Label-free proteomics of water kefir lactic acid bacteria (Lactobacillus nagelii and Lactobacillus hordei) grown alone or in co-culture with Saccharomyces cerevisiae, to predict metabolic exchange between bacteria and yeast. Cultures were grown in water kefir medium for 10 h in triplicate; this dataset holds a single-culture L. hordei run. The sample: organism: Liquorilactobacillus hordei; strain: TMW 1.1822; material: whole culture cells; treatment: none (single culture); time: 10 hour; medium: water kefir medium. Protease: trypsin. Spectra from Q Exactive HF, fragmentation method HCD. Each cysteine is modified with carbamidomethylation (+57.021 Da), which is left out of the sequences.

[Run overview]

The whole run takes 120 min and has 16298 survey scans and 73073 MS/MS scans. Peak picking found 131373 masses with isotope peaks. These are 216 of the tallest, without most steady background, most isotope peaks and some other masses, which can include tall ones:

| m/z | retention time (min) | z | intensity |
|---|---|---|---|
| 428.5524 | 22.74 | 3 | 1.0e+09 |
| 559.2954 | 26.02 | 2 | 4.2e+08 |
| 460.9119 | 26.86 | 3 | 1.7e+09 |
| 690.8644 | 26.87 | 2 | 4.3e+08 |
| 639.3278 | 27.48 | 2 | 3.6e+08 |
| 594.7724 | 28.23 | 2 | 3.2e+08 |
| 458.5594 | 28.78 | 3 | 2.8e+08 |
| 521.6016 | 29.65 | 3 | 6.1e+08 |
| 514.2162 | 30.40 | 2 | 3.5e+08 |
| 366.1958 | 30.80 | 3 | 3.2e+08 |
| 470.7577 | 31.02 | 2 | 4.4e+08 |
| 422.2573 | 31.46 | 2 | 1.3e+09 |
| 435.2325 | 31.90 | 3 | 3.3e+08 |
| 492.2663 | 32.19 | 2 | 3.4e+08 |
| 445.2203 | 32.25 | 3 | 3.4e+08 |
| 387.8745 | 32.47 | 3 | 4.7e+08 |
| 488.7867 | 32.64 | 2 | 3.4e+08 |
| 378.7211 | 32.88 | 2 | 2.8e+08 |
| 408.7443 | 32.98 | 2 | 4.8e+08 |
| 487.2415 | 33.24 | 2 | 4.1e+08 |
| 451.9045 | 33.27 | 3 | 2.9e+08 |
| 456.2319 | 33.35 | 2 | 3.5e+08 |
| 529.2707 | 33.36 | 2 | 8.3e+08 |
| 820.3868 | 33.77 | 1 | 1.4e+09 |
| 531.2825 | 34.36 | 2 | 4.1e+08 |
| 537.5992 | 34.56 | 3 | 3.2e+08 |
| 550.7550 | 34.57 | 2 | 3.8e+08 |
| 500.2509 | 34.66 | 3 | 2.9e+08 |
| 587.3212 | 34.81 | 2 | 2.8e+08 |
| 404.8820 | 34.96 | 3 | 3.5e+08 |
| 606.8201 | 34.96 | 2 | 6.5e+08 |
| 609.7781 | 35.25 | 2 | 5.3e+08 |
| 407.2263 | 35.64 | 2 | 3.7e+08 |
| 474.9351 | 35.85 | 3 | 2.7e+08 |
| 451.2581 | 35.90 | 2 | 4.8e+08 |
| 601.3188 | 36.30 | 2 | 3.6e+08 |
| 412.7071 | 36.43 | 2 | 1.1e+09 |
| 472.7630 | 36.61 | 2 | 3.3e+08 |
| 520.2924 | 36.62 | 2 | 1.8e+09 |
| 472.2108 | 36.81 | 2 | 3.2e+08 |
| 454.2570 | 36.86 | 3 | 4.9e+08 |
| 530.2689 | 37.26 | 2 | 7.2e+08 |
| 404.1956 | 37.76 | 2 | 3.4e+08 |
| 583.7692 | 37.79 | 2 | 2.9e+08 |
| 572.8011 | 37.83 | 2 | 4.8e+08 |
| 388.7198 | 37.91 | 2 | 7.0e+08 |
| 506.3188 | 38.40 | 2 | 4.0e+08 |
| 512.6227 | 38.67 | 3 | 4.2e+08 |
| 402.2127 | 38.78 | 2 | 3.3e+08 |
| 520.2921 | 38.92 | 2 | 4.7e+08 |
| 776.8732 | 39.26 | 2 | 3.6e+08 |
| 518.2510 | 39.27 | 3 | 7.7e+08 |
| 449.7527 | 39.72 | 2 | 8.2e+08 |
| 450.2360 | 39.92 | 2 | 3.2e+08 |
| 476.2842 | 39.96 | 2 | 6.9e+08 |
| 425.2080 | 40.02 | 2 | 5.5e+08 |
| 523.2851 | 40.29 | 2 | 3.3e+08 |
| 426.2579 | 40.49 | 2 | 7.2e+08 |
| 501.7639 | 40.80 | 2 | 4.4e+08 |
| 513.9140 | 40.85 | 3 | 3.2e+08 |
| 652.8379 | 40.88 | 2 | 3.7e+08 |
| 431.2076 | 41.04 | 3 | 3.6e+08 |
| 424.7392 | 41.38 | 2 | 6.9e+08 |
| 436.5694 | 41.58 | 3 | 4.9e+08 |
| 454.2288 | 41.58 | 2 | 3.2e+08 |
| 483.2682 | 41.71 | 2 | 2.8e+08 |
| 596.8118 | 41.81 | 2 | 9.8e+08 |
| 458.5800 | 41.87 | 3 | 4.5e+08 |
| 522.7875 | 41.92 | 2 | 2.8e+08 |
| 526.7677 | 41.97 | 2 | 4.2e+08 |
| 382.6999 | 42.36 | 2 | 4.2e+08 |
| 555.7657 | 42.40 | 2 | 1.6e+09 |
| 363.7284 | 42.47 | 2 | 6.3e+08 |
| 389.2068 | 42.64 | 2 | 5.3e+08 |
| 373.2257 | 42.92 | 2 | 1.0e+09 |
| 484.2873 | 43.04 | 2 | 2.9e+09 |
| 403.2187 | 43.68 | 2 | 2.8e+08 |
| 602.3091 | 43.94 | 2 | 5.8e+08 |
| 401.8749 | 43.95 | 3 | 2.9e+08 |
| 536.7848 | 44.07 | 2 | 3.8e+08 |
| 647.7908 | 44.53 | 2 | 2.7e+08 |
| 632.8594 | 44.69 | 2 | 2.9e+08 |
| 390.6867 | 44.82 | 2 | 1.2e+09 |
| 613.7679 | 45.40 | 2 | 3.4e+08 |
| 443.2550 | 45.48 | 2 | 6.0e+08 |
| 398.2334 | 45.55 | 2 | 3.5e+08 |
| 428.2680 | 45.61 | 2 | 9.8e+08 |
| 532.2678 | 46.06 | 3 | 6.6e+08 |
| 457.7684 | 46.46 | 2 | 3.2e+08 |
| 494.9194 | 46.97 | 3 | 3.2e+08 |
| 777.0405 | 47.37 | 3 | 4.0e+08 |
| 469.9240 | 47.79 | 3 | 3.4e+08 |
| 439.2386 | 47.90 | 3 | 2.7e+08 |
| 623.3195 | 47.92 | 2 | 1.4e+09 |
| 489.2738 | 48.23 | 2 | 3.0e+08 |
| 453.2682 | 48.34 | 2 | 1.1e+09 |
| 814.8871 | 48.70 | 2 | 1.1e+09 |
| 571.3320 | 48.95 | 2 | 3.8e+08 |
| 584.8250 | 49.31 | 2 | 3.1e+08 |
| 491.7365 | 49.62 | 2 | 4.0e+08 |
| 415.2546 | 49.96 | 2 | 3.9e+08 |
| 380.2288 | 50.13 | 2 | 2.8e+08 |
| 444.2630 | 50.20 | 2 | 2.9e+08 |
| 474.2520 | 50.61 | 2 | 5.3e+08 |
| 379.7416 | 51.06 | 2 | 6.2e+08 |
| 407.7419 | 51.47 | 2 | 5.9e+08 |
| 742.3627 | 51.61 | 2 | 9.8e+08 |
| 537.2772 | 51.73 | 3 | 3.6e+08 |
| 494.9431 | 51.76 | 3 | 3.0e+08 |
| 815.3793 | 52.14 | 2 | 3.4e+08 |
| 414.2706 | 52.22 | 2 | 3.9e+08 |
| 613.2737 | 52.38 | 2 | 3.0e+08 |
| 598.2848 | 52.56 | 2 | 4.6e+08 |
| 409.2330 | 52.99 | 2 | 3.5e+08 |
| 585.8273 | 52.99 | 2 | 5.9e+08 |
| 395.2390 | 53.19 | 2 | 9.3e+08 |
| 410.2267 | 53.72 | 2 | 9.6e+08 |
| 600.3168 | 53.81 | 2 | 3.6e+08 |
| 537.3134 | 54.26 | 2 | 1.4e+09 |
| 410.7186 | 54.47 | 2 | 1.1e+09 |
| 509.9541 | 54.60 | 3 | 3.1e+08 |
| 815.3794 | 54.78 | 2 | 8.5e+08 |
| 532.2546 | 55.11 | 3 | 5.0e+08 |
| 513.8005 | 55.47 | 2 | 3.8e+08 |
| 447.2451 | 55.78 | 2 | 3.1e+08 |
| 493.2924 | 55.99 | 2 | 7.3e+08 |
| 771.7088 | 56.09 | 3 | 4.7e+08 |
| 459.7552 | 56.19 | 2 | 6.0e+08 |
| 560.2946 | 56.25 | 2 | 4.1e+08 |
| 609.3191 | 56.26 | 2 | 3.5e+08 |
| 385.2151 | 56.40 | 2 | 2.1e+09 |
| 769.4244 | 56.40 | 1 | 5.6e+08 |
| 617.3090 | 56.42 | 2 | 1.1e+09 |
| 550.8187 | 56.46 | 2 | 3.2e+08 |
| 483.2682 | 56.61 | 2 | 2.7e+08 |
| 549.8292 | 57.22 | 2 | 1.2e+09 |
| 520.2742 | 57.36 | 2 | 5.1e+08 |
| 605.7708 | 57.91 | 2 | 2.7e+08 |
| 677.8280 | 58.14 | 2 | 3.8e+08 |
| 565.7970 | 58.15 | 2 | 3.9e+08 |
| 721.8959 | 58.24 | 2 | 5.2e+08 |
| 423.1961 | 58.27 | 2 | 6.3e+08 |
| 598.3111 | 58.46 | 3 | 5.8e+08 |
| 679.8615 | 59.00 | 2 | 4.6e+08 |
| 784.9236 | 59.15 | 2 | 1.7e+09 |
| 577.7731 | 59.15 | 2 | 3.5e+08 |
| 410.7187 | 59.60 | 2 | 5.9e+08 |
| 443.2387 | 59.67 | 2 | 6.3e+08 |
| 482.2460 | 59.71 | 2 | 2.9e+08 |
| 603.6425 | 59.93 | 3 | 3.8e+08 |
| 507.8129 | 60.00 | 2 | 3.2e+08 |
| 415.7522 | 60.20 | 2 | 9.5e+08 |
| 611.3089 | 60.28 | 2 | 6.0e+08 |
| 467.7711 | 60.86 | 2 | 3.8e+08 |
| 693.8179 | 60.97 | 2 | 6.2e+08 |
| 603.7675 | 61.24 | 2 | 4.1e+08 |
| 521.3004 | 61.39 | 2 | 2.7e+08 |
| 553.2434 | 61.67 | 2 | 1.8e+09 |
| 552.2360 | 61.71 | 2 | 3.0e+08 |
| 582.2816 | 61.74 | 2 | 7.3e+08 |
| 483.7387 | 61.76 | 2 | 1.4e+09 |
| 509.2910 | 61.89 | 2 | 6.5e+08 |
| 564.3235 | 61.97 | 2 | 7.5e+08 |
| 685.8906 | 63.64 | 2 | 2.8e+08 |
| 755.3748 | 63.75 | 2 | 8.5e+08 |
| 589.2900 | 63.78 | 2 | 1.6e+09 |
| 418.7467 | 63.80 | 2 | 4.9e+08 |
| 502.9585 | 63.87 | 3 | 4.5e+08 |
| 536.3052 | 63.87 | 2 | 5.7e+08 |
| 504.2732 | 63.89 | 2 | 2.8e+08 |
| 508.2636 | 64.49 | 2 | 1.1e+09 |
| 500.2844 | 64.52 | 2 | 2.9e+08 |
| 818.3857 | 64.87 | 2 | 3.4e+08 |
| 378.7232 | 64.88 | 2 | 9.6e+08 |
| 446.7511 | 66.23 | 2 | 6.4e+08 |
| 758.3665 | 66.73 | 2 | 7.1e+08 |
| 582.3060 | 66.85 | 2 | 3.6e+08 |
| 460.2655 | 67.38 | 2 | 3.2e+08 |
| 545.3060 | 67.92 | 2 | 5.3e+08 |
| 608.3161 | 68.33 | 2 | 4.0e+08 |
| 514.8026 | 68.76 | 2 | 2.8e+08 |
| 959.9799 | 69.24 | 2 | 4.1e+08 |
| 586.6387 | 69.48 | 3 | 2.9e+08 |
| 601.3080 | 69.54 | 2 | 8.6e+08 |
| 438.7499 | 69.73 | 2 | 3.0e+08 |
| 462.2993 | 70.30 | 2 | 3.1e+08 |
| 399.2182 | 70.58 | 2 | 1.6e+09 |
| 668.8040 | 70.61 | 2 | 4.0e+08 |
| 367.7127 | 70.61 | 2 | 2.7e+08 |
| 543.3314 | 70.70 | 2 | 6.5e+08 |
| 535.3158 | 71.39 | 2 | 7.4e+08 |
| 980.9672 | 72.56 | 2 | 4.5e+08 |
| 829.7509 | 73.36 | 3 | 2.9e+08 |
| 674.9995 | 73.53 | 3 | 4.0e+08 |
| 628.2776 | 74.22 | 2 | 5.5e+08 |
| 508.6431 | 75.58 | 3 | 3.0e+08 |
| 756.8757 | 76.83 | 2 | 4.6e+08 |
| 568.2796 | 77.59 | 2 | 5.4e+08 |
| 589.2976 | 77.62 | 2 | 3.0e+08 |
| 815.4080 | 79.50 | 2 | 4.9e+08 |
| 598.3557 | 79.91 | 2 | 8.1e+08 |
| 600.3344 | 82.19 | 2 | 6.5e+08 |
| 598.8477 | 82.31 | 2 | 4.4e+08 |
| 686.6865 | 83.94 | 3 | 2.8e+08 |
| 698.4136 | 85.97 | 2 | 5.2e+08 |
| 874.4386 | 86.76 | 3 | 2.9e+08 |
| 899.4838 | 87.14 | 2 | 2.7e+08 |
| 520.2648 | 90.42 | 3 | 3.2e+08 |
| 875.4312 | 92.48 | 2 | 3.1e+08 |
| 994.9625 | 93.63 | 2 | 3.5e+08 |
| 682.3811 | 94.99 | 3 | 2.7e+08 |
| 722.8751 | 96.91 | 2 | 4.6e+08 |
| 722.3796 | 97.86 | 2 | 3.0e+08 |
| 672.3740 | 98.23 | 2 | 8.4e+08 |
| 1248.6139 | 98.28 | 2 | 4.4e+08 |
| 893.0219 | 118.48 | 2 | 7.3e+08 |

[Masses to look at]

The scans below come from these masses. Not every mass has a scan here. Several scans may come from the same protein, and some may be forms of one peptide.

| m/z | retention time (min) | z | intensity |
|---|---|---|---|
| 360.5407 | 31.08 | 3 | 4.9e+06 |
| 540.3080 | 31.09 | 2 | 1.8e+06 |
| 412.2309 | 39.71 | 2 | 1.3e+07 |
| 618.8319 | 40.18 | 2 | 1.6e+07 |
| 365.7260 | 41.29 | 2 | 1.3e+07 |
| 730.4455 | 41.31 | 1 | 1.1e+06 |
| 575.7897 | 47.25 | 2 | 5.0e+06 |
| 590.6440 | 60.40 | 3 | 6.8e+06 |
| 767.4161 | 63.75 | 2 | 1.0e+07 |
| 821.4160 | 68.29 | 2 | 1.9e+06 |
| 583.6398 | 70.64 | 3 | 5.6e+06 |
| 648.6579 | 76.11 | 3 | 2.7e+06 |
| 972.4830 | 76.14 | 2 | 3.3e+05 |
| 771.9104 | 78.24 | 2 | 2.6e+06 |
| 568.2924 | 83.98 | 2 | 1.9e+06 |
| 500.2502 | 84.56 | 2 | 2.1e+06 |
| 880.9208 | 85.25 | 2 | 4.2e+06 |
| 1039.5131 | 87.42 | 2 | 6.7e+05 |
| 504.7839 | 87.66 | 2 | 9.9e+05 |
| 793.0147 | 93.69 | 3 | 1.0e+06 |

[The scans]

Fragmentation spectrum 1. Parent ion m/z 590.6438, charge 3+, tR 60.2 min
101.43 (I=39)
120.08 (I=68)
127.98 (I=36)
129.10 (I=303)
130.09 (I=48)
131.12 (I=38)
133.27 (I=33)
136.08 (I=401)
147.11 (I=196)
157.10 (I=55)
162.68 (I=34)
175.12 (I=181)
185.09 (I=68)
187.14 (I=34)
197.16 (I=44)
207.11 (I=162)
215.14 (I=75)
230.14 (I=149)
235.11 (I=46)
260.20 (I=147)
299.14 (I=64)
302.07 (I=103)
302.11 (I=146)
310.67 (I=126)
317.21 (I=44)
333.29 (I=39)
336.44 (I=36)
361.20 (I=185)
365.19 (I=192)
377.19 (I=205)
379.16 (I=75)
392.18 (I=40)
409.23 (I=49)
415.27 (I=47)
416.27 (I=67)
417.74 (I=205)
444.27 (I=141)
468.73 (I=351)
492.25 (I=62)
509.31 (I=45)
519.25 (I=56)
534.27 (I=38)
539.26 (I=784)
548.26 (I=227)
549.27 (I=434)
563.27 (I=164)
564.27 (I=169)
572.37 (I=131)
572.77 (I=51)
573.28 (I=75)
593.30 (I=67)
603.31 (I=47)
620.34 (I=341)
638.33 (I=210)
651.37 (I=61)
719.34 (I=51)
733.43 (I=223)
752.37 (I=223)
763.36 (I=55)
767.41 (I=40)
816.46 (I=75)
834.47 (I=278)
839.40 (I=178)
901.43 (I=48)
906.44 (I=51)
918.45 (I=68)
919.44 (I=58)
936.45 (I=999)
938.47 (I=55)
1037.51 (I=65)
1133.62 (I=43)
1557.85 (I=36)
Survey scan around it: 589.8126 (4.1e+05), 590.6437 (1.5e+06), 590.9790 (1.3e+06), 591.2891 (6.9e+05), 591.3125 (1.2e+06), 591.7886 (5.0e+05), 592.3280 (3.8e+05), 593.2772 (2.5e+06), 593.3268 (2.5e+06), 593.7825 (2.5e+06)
Best hit: KISYQITPSNVSNYR
Estimated confidence: 99%
Other candidates: nothing close
Source protein: L,D-TPase catalytic domain-containing protein (BSQ49_08500, A0A3Q8CAP7, Liquorilactobacillus hordei)
Ion assignments:
136.08  imm Y
157.10  PS-CO internal
175.12  y1
185.09  PS internal
187.14  IT-CO internal
215.14  IT internal
299.14  PSN internal
310.67  b5++
379.16  SYQ internal
409.23  b7-NH3++
417.74  b7++
468.73  y8++
492.25  ISYQ internal
519.25  y9++
539.26  y4
603.31  b5-NH3
620.34  b5
638.33  y5
733.43  b6
752.37  y6
816.46  b7-H2O
834.47  b7
839.40  y7
918.45  y8-H2O
919.44  y8-NH3
936.45  y8
1037.51  y9

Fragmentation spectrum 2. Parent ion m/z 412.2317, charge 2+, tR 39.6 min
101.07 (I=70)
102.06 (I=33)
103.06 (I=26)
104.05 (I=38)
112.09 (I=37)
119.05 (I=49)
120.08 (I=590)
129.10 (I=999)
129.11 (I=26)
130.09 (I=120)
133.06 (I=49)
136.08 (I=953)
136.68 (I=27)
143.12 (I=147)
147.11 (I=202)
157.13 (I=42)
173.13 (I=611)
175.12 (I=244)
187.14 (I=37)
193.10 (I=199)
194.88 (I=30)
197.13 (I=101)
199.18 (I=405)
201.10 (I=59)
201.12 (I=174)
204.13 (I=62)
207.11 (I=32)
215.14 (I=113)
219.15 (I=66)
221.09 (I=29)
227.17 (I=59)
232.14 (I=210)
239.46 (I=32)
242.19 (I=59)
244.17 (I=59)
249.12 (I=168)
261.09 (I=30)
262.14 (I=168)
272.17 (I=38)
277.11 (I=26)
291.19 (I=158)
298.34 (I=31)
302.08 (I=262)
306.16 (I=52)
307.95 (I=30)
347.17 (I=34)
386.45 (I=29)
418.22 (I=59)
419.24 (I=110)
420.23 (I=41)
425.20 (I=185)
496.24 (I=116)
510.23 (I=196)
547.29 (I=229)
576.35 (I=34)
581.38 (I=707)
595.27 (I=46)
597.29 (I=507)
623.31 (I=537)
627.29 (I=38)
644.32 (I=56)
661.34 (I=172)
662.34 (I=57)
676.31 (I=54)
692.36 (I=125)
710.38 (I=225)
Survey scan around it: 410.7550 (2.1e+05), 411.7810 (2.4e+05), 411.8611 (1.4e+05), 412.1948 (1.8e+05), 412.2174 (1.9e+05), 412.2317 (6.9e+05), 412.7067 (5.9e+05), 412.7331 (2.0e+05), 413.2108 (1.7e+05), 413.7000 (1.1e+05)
Best hit: ILTAYDK
Estimated confidence: 99%
Other candidates: nothing close
Source protein: L,D-TPase catalytic domain-containing protein (BSQ49_08500, A0A3Q8CAP7, Liquorilactobacillus hordei)
Ion assignments:
129.10  y1-H2O
130.09  y1-NH3
136.08  imm Y
147.11  y1
199.18  a2
227.17  b2
262.14  y2
425.20  y3
496.24  y4
597.29  y5
692.36  y6-H2O

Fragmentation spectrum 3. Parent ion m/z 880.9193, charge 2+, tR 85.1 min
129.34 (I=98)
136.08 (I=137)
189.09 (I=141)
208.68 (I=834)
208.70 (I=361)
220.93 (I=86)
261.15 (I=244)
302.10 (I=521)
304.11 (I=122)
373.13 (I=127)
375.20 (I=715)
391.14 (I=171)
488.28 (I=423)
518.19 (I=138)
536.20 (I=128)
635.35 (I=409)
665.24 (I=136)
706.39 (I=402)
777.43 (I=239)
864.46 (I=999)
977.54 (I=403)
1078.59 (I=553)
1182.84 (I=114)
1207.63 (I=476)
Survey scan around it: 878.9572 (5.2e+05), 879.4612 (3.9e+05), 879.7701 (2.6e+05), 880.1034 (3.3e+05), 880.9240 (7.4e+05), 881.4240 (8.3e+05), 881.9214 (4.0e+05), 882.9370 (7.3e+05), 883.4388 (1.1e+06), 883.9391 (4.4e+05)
Best hit: TSDSYETISAAFINNK
Estimated confidence: 99%
Other candidates: nothing close
Source protein: L,D-TPase catalytic domain-containing protein (BSQ49_08500, A0A3Q8CAP7, Liquorilactobacillus hordei)
Ion assignments:
136.08  imm Y
189.09  b2
261.15  y2
304.11  b3
373.13  b4-H2O
375.20  y3
391.14  b4
488.28  y4
536.20  b5-H2O
635.35  y5
665.24  b6-H2O
706.39  y6
777.43  y7
864.46  y8
977.54  y9
1078.59  y10
1207.63  y11

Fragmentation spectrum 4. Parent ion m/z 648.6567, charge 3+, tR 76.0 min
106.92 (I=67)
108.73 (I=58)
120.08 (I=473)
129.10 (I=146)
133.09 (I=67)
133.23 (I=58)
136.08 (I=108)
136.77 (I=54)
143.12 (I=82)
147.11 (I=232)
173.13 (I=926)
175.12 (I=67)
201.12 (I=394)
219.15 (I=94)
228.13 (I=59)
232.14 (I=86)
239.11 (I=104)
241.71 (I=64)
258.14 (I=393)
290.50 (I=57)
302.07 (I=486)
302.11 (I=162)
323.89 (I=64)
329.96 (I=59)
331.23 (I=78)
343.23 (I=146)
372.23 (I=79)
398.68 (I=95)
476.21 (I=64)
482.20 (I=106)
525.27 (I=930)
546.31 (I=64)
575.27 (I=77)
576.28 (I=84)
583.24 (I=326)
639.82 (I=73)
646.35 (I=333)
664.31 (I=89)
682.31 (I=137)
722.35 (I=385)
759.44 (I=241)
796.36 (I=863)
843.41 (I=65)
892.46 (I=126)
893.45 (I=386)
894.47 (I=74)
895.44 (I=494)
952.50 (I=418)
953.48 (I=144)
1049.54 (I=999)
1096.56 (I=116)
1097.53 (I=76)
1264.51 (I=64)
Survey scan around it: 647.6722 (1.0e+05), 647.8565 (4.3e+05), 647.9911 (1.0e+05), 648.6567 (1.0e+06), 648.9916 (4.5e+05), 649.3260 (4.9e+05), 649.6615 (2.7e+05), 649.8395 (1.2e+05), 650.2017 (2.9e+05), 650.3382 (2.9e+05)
Best hit: THAGDTVNVPGGTYGWALK
Estimated confidence: 99%
Other candidates: nothing close
Source protein: L,D-TPase catalytic domain-containing protein (BSQ49_08500, A0A3Q8CAP7, Liquorilactobacillus hordei)
Ion assignments:
129.10  y1-H2O
136.08  imm Y
147.11  y1
173.13  TV-CO internal
201.12  TV internal
239.11  b2
331.23  y3
398.68  b8++
482.20  b5
525.27  y10++
583.24  b6
664.31  b7-H2O
682.31  b7
796.36  b8
952.50  y9
1049.54  y10

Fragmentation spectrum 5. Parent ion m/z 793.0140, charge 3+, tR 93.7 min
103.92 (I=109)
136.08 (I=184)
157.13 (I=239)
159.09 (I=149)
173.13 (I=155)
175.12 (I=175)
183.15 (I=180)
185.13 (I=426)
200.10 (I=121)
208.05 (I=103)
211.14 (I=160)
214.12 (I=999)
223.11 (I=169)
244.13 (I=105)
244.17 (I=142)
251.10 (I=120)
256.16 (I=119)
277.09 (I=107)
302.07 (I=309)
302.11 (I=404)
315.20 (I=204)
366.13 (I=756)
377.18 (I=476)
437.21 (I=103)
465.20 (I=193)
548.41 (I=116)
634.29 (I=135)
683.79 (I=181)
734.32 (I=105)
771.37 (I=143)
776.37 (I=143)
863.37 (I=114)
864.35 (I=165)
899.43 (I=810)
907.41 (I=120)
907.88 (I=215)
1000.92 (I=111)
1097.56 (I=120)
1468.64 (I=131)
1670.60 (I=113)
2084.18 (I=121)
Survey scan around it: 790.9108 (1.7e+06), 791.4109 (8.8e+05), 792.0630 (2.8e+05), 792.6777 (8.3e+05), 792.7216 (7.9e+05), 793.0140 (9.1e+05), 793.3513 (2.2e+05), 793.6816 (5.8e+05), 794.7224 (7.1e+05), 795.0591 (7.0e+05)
Best hit: VNYWAQ(+0.98)FTSSGCGFHDASWR
Estimated confidence: 60%
Other candidates: VNYWAQFTSSGCGFHDASWR via the M+1 peak (30%)
Source protein: L,D-TPase catalytic domain-containing protein (BSQ49_08500, A0A3Q8CAP7, Liquorilactobacillus hordei)
Ion assignments for the first candidate:
136.08  imm Y
159.09  imm W
175.12  y1
214.12  b2
377.18  b3
465.20  Q(+0.98)FTS internal
683.79  y12++
863.37  b15-H2O++
907.88  y16++
1000.92  y17++

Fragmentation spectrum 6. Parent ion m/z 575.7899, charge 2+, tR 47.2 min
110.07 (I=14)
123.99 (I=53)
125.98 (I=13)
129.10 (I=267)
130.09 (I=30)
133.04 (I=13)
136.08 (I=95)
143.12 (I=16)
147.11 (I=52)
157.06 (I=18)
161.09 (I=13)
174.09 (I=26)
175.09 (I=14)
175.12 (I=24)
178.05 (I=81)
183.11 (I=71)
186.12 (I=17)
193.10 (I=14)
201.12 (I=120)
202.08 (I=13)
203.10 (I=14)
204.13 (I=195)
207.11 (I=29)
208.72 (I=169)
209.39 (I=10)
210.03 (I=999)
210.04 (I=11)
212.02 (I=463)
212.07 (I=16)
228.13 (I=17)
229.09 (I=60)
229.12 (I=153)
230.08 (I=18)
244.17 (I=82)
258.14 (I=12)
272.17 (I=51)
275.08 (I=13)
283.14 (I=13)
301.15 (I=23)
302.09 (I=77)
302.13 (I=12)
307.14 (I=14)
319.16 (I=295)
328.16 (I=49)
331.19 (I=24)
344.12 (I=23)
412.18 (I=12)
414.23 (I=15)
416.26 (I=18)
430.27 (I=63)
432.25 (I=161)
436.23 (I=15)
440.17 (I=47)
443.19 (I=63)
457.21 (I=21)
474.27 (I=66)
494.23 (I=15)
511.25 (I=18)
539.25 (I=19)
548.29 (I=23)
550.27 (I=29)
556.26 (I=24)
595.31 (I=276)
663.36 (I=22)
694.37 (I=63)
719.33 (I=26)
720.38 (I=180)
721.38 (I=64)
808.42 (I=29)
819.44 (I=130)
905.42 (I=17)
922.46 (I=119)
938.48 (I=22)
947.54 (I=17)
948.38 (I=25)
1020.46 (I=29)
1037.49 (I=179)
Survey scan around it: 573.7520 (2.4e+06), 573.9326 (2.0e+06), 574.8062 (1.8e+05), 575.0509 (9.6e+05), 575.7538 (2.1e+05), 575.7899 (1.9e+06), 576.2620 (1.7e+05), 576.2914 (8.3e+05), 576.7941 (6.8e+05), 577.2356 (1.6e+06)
Best hit: IDNNVYLN(+0.98)GK
Estimated confidence: 99%
Other candidates: nothing close
Source protein: L,D-TPase catalytic domain-containing protein (BSQ49_08500, A0A3Q8CAP7, Liquorilactobacillus hordei)
Ion assignments:
129.10  y1-H2O
130.09  y1-NH3
136.08  imm Y
147.11  y1
186.12  y2-H2O
201.12  a2
204.13  y2
229.12  b2
301.15  y3-H2O
319.16  y3
328.16  NNV internal
344.12  DNN internal
414.23  y4-H2O
432.25  y4
440.17  b4-NH3
443.19  DNNV internal
457.21  b4
539.25  b5-NH3
556.26  b5
595.31  y5
694.37  y6
719.33  b6
808.42  y7
905.42  y8-NH3
922.46  y8
1020.46  y9-NH3
1037.49  y9

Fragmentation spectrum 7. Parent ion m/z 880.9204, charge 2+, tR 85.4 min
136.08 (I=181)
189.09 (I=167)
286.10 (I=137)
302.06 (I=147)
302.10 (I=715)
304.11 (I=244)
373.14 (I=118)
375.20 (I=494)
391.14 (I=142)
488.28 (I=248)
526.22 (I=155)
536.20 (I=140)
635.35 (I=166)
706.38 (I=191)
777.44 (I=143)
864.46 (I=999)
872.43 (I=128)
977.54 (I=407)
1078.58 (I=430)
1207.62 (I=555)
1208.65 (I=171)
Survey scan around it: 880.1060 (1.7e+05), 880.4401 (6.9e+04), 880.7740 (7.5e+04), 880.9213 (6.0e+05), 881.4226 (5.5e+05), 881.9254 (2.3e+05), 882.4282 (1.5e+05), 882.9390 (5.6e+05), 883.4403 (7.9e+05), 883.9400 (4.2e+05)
Same precursor as scan 3 and at about the same time. The peaks in common include that scan's y3, y4, y5, y6, y8, y9, y10 and y11.
Best hit: TSDSYETISAAFINNK
Estimated confidence: 99%
Other candidates: nothing close
Source protein: L,D-TPase catalytic domain-containing protein (BSQ49_08500, A0A3Q8CAP7, Liquorilactobacillus hordei)
Ion assignments:
136.08  imm Y
189.09  b2
286.10  b3-H2O
304.11  b3
373.14  b4-H2O
375.20  y3
391.14  b4
488.28  y4
536.20  b5-H2O
635.35  y5
706.38  y6
864.46  y8
977.54  y9
1078.58  y10
1207.62  y11

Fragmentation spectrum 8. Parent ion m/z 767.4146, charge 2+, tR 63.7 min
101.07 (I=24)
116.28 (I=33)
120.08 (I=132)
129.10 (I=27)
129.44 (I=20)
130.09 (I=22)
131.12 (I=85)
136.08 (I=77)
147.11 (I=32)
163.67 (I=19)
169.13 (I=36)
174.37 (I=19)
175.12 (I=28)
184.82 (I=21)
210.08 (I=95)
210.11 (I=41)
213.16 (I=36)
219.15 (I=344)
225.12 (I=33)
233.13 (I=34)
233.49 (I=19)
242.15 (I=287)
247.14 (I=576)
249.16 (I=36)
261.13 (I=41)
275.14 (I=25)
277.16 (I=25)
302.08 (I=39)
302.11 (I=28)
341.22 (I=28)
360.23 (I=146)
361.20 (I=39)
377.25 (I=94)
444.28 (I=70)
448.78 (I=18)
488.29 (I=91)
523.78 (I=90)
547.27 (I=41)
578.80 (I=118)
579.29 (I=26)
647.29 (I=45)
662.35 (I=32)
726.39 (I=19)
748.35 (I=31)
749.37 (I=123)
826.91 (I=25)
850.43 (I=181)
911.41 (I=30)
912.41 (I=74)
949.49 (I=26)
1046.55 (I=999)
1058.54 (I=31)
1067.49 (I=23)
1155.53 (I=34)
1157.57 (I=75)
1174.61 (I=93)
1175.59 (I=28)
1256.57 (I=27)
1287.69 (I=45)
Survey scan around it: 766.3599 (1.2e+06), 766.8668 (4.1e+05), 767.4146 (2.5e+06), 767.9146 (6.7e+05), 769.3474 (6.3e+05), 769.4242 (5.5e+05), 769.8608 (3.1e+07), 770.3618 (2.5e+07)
Best hit: FVIQPVTSSSNQVK
Estimated confidence: 99%
Other candidates: nothing close
Source protein: L,D-TPase catalytic domain-containing protein (BSQ49_08500, A0A3Q8CAP7, Liquorilactobacillus hordei)
Ion assignments:
101.07  imm Q
120.08  imm F
129.10  y1-H2O
130.09  y1-NH3
147.11  y1
213.16  VI internal
219.15  a2
242.15  IQ internal
247.14  b2
341.22  VIQ internal
360.23  b3
488.29  b4
523.78  y10++
578.80  y11-H2O++
579.29  y11-NH3++
662.35  y6
749.37  y7
850.43  y8
949.49  y9
1046.55  b10
1157.57  y11-NH3
1174.61  y11
1287.69  y12

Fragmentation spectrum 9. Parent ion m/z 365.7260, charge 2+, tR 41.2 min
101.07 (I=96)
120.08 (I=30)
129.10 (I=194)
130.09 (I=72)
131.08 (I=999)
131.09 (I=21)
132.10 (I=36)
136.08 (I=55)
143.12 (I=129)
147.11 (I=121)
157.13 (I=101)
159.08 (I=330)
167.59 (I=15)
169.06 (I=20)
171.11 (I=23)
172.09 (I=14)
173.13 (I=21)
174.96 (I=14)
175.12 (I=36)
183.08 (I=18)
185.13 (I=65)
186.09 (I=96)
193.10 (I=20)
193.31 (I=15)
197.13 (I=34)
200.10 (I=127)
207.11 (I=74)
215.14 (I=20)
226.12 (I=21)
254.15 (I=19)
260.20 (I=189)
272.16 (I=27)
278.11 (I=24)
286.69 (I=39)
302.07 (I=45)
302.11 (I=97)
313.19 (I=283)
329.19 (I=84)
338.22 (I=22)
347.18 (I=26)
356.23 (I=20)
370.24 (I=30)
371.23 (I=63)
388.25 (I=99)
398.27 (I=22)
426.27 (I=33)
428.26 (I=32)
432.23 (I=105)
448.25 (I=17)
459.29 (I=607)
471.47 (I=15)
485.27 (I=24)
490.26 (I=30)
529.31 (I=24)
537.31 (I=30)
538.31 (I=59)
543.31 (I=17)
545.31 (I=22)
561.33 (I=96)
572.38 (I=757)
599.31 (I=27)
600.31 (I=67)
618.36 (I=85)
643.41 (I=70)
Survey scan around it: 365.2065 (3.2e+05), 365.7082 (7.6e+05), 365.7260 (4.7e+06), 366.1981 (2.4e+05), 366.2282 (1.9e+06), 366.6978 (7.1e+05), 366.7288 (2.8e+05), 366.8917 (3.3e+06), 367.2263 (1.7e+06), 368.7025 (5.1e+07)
Best hit: SALAQLK
Estimated confidence: 99%
Other candidates: nothing close
Source protein: L,D-TPase catalytic domain-containing protein (BSQ49_08500, A0A3Q8CAP7, Liquorilactobacillus hordei)
Ion assignments:
101.07  imm Q
129.10  y1-H2O
130.09  y1-NH3
131.08  a2
147.11  y1
157.13  AL-CO internal
159.08  b2
185.13  AL internal
200.10  AQ internal
254.15  b3-H2O
260.20  y2
272.16  b3
286.69  y5++
313.19  LAQ internal
370.24  y3-H2O
371.23  y3-NH3
388.25  y3
426.27  LAQL internal
459.29  y4
572.38  y5
643.41  y6

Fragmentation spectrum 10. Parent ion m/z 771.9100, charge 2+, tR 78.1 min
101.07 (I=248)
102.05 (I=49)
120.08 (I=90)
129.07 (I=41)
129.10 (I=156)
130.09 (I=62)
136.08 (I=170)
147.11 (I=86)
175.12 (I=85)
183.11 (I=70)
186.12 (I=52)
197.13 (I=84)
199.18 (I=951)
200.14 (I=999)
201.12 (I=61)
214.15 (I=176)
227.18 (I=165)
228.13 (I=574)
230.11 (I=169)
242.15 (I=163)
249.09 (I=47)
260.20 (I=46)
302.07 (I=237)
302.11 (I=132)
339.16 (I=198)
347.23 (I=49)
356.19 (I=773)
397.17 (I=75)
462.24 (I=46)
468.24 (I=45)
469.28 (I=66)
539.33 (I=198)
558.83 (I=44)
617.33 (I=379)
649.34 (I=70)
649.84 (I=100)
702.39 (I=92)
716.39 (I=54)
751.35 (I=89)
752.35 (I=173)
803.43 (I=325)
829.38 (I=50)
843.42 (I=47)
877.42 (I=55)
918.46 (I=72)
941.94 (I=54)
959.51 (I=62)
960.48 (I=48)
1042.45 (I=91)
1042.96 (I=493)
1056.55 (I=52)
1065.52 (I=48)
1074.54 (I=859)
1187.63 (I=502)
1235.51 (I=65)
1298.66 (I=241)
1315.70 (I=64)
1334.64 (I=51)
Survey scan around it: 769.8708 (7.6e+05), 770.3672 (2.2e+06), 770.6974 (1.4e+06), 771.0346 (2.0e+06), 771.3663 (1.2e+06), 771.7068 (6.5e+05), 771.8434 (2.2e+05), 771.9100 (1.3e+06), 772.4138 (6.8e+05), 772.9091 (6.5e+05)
Best hit: NIQIN(+0.98)GVSVGGLNEK
Estimated confidence: 98%
Other candidates: nothing close
Source protein: L,D-TPase catalytic domain-containing protein (BSQ49_08500, A0A3Q8CAP7, Liquorilactobacillus hordei)
Ion assignments:
101.07  imm Q
102.05  imm E
129.10  y1-H2O
130.09  y1-NH3
147.11  y1
200.14  a2
214.15  IQ-CO internal
228.13  b2
242.15  IQ internal
339.16  b3-NH3
356.19  b3
469.28  b4
617.33  y6
649.34  y13-H2O++
649.84  y13-NH3++
716.39  y7
803.43  y8
959.51  y10
1074.54  y11
1187.63  y12
1298.66  y13-NH3
1315.70  y13

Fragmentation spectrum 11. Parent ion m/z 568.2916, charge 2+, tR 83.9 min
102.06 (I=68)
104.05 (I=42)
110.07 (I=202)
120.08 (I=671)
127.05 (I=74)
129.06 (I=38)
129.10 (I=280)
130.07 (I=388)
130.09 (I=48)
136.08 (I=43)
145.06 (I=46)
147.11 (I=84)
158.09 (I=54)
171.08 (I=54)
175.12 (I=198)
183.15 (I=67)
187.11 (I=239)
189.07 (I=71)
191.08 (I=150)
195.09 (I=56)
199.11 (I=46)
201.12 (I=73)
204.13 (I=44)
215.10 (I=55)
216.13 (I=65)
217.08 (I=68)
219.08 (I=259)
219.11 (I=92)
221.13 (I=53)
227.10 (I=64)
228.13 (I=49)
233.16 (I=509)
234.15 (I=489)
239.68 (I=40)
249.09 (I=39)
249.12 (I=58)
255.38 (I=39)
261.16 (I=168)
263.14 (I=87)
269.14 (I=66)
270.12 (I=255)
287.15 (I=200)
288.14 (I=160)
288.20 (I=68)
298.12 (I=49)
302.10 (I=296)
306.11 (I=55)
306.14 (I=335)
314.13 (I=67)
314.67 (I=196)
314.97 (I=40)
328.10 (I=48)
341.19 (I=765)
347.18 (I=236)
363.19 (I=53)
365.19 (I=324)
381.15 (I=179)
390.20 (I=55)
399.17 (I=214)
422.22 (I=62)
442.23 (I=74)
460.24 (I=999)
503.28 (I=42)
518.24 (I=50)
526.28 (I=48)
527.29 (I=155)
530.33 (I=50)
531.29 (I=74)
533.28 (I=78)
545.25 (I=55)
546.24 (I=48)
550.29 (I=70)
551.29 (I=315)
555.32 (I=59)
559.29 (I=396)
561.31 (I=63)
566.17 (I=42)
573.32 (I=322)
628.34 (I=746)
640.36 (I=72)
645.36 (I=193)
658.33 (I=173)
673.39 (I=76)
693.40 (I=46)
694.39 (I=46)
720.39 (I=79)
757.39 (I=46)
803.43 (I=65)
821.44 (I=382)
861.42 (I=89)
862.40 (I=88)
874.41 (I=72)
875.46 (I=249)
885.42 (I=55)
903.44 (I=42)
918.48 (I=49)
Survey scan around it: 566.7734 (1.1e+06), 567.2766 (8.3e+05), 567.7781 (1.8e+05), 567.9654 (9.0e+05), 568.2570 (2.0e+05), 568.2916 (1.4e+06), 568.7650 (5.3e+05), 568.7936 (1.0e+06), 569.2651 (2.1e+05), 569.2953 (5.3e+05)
Best hit: QWTFLPESK
Estimated confidence: 99%
Other candidates: nothing close
Source protein: L,D-TPase catalytic domain-containing protein (BSQ49_08500, A0A3Q8CAP7, Liquorilactobacillus hordei)
Ion assignments:
102.06  imm E
120.08  imm F
129.10  y1-H2O
130.09  y1-NH3
147.11  y1
216.13  y2-H2O
234.15  y2
287.15  a2
298.12  b2-NH3
314.13  PES internal
363.19  y3
399.17  b3-NH3
442.23  y4-H2O
460.24  y4
545.25  b4-H2O
546.24  b4-NH3
555.32  y5-H2O
559.29  precursor-H2O++
573.32  y5
658.33  b5-H2O
720.39  y6
803.43  y7-H2O
821.44  y7
885.42  b7-NH3

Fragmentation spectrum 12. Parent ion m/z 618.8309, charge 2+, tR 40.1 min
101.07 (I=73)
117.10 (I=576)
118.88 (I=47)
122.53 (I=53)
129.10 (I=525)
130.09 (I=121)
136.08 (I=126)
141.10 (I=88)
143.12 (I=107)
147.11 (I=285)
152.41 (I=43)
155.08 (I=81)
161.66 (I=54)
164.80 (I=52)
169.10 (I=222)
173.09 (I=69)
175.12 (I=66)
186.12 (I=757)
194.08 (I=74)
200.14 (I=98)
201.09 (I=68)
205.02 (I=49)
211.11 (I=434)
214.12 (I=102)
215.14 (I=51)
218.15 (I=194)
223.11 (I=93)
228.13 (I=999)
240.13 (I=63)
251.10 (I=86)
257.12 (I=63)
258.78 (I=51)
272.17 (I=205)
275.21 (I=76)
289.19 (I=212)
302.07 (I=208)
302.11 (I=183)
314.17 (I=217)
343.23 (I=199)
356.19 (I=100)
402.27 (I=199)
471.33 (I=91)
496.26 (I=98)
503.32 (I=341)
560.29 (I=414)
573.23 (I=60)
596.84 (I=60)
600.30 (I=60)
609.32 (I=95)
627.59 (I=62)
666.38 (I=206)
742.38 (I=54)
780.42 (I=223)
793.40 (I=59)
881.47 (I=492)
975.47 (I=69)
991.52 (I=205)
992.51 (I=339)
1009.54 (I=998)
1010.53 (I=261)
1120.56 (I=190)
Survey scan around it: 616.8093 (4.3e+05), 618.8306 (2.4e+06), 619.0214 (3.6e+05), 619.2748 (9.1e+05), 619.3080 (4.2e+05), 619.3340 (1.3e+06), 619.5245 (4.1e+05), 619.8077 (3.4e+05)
Best hit: VQQTNYTLAAK
Estimated confidence: 99%
Other candidates: nothing close
Source protein: L,D-TPase catalytic domain-containing protein (BSQ49_08500, A0A3Q8CAP7, Liquorilactobacillus hordei)
Ion assignments:
101.07  imm Q
129.10  y1-H2O
130.09  y1-NH3
136.08  imm Y
147.11  y1
200.14  a2
211.11  b2-NH3
215.14  TL internal
218.15  y2
228.13  b2
257.12  QQ internal
289.19  y3
356.19  b3
402.27  y4
496.26  y9-H2O++
503.32  y5
560.29  y10-H2O++
666.38  y6
780.42  y7
881.47  y8
991.52  y9-H2O
992.51  y9-NH3
1009.54  y9
1120.56  y10-NH3

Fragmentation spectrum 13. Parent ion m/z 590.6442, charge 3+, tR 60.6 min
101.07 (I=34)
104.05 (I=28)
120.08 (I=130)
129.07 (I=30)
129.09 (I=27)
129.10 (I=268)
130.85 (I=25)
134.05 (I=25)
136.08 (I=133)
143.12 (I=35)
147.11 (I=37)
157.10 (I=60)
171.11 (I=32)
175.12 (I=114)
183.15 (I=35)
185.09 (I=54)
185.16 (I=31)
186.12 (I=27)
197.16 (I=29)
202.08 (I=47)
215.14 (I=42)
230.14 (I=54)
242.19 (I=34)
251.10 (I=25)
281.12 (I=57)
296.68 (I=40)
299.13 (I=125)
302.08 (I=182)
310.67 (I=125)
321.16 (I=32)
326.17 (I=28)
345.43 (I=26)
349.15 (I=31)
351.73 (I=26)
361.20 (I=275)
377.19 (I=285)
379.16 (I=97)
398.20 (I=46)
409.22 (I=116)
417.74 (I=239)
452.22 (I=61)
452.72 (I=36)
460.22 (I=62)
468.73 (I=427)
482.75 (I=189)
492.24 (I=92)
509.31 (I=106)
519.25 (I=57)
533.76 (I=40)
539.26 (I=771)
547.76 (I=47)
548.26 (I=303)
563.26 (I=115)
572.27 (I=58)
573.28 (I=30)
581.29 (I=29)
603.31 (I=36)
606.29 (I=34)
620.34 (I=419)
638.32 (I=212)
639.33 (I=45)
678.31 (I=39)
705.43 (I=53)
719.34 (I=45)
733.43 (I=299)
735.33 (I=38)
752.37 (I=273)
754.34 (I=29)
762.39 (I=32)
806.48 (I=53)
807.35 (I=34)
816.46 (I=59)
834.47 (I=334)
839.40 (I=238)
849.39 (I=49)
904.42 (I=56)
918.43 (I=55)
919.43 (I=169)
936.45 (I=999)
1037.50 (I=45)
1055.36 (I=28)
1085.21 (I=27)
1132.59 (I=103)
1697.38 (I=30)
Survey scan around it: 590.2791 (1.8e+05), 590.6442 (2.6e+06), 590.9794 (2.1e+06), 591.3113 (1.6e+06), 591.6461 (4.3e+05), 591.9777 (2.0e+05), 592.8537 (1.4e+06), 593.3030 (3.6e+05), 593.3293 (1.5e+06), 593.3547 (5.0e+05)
The same precursor as scan 1 and at about the same time. Recurring here: that scan's y4, y5, y6, y7, y8, y8++, y9 and y9++.
Best hit: KISYQITPSNVSNYR
Estimated confidence: 99%
Other candidates: nothing close
Source protein: L,D-TPase catalytic domain-containing protein (BSQ49_08500, A0A3Q8CAP7, Liquorilactobacillus hordei)
Ion assignments:
101.07  imm Q
136.08  imm Y
157.10  PS-CO internal
175.12  y1
185.09  PS internal
202.08  SN internal
215.14  IT internal
242.19  b2
251.10  SY internal
281.12  PSN-H2O internal
299.13  PSN internal
310.67  b5++
321.16  y2-NH3
379.16  SYQ internal
409.22  b7-NH3++
417.74  b7++
452.22  y3
460.22  y8-NH3++
468.73  y8++
519.25  y9++
539.26  y4
603.31  b5-NH3
620.34  b5
638.32  y5
705.43  a6
733.43  b6
752.37  y6
816.46  b7-H2O
834.47  b7
839.40  y7
918.43  y8-H2O
919.43  y8-NH3
936.45  y8
1037.50  y9
1132.59  b10

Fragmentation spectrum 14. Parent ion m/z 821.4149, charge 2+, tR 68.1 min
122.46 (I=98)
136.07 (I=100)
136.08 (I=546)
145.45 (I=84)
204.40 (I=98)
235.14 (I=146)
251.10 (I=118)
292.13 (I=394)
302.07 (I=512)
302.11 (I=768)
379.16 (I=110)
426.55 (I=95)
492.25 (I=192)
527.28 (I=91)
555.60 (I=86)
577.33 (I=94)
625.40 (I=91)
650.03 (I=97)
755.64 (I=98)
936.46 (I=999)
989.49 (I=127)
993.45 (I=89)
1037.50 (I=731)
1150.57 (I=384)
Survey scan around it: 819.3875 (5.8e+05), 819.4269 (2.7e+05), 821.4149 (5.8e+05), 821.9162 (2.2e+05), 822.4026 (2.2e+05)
Compared with scan 1, the neutral mass is about 128.09 Da lighter. Recurring here: that scan's y8 and y9. Moved by the same mass: scan 1's b5 to 492.25 (b4 here).
Best hit: ISYQITPSNVSNYR
Estimated confidence: 60%
Other candidates: nothing close
Source protein: L,D-TPase catalytic domain-containing protein (BSQ49_08500, A0A3Q8CAP7, Liquorilactobacillus hordei), if the peptide is right
Ion assignments:
136.08  imm Y
251.10  SY internal
292.13  YQ internal
379.16  SYQ internal
492.25  b4
936.46  y8
1037.50  y9
1150.57  y10

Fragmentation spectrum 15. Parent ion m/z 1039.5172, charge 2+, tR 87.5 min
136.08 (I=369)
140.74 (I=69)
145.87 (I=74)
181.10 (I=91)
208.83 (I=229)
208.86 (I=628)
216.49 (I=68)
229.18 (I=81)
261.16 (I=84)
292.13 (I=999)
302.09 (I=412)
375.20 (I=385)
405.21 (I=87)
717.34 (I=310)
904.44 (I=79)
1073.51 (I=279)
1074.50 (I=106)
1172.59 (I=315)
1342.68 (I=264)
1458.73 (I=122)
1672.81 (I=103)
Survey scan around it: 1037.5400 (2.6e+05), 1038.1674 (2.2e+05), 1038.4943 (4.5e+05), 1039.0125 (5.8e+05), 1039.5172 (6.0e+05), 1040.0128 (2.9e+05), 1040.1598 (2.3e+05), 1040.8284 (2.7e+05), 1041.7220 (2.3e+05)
Best hit: YQISQDGIVNEINDINNK via the M+1 peak
Estimated confidence: 90%
Other candidates: nothing close
Source protein: L,D-TPase catalytic domain-containing protein (BSQ49_08500, A0A3Q8CAP7, Liquorilactobacillus hordei)
Ion assignments:
136.08  imm Y
261.16  y2
292.13  b2
375.20  y3
405.21  b3
717.34  y6
1073.51  y9
1172.59  y10
1342.68  y12
1672.81  y15

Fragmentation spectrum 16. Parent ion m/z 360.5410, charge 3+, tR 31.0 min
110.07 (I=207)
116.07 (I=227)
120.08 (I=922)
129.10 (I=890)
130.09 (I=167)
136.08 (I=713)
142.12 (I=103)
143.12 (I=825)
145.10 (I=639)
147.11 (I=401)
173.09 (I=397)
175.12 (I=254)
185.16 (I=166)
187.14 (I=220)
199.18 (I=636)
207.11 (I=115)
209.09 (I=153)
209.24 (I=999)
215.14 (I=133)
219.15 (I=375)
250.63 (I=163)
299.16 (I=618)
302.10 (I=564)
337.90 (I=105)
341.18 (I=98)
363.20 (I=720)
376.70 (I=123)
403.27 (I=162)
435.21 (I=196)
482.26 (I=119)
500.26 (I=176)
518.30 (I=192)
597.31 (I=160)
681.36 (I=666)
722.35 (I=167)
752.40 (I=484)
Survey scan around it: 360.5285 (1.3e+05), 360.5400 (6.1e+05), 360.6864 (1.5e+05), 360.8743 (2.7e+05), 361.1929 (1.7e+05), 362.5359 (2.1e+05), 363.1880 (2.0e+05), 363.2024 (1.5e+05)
Against scan 2, the neutral mass is about 256.15 Da heavier. The peaks in common include scan 2's y1. Shifted by that mass: that scan's y2 to 518.30 (y4 here), y3 to 681.36 (y5 here), y4 to 752.40 (y6 here).
Best hit: ILTAYDKQK
Estimated confidence: 99%
Other candidates: nothing close
Source protein: L,D-TPase catalytic domain-containing protein (BSQ49_08500, A0A3Q8CAP7, Liquorilactobacillus hordei)
Ion assignments:
129.10  y1-H2O
130.09  y1-NH3
136.08  imm Y
147.11  y1
199.18  a2
341.18  y5++
403.27  y3
518.30  y4
681.36  y5
752.40  y6

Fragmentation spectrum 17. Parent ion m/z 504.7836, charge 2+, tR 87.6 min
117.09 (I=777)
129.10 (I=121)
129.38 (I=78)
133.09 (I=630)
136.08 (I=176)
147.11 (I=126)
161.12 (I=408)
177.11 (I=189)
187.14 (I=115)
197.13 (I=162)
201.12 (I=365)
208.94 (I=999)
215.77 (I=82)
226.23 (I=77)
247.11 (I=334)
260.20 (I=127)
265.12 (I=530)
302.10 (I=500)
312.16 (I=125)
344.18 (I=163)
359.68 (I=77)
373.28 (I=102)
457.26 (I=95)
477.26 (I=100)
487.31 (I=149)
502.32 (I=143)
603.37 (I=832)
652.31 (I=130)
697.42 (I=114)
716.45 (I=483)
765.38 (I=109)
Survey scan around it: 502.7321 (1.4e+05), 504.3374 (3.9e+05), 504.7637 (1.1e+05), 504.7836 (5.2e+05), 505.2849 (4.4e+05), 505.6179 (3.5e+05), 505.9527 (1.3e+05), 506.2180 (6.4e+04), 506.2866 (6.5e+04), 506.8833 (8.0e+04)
Best hit: EYLTELLK
Estimated confidence: 99%
Other candidates: nothing close
Source protein: histidine kinase (BSQ49_03055, A0A3Q8CCJ8, Liquorilactobacillus hordei)
Ion assignments:
129.10  y1-H2O
136.08  imm Y
147.11  y1
260.20  y2
265.12  a2
344.18  LTE internal
373.28  y3
457.26  LTEL internal
502.32  y4
603.37  y5
716.45  y6

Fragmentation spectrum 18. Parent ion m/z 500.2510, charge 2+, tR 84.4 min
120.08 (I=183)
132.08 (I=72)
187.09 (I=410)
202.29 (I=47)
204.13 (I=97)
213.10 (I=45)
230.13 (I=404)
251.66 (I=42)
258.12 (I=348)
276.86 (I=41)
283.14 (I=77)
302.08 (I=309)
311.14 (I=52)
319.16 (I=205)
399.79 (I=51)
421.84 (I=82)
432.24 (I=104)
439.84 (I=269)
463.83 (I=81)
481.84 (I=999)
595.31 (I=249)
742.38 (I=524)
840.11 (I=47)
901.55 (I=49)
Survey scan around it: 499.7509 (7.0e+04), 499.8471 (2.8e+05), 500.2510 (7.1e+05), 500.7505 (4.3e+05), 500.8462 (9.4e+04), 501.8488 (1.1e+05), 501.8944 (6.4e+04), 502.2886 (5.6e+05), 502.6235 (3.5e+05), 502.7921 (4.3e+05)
Best hit: AWFYIDGK
Estimated confidence: 99%
Other candidates: nothing close
Source protein: L,D-TPase catalytic domain-containing protein (BSQ49_08500, A0A3Q8CAP7, Liquorilactobacillus hordei)
Ion assignments:
120.08  imm F
204.13  y2
230.13  a2
258.12  b2
283.14  FY-CO internal
311.14  FY internal
319.16  y3
432.24  y4
595.31  y5
742.38  y6

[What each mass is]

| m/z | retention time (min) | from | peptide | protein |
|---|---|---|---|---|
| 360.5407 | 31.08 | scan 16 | ILTAYDKQK | L,D-TPase catalytic domain-containing protein (A0A3Q8CAP7) |
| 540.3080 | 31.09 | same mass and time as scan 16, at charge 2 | ILTAYDKQK | L,D-TPase catalytic domain-containing protein (A0A3Q8CAP7) |
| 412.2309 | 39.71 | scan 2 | ILTAYDK | L,D-TPase catalytic domain-containing protein (A0A3Q8CAP7) |
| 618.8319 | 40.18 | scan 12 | VQQTNYTLAAK | L,D-TPase catalytic domain-containing protein (A0A3Q8CAP7) |
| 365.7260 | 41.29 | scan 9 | SALAQLK | L,D-TPase catalytic domain-containing protein (A0A3Q8CAP7) |
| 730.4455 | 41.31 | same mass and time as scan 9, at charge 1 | SALAQLK | L,D-TPase catalytic domain-containing protein (A0A3Q8CAP7) |
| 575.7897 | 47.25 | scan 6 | IDNNVYLN(+0.98)GK | L,D-TPase catalytic domain-containing protein (A0A3Q8CAP7) |
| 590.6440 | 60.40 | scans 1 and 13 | KISYQITPSNVSNYR | L,D-TPase catalytic domain-containing protein (A0A3Q8CAP7) |
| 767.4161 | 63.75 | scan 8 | FVIQPVTSSSNQVK | L,D-TPase catalytic domain-containing protein (A0A3Q8CAP7) |
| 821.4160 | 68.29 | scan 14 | ISYQITPSNVSNYR (uncertain) | L,D-TPase catalytic domain-containing protein (A0A3Q8CAP7), if the peptide is right |
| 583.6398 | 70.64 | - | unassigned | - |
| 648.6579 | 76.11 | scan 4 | THAGDTVNVPGGTYGWALK | L,D-TPase catalytic domain-containing protein (A0A3Q8CAP7) |
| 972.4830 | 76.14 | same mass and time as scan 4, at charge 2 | THAGDTVNVPGGTYGWALK | L,D-TPase catalytic domain-containing protein (A0A3Q8CAP7) |
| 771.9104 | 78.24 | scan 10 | NIQIN(+0.98)GVSVGGLNEK | L,D-TPase catalytic domain-containing protein (A0A3Q8CAP7) |
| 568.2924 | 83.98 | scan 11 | QWTFLPESK | L,D-TPase catalytic domain-containing protein (A0A3Q8CAP7) |
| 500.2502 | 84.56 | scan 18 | AWFYIDGK | L,D-TPase catalytic domain-containing protein (A0A3Q8CAP7) |
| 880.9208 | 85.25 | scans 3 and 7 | TSDSYETISAAFINNK | L,D-TPase catalytic domain-containing protein (A0A3Q8CAP7) |
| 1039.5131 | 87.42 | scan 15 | YQISQDGIVNEINDINNK via the M+1 peak | L,D-TPase catalytic domain-containing protein (A0A3Q8CAP7) |
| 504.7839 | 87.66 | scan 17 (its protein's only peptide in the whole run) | EYLTELLK | histidine kinase (A0A3Q8CCJ8) (rests on one peptide) |
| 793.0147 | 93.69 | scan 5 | VNYWAQ(+0.98)FTSSGCGFHDASWR (uncertain) | L,D-TPase catalytic domain-containing protein (A0A3Q8CAP7) |

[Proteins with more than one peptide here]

- Scans 1, 2, 3, 4, 5, 6, 7, 8, 9, 10, 11, 12, 13, 15, 16 and 18: 14 peptides of L,D-TPase catalytic domain-containing protein (BSQ49_08500, A0A3Q8CAP7, Liquorilactobacillus hordei). These scans cover residues 35-56, 60-69, 96-119, 169-177, 187-200, 218-228, 241-258, 270-304, 347-354 and 402-421 of its 461 residues. Scan 14 may belong here too.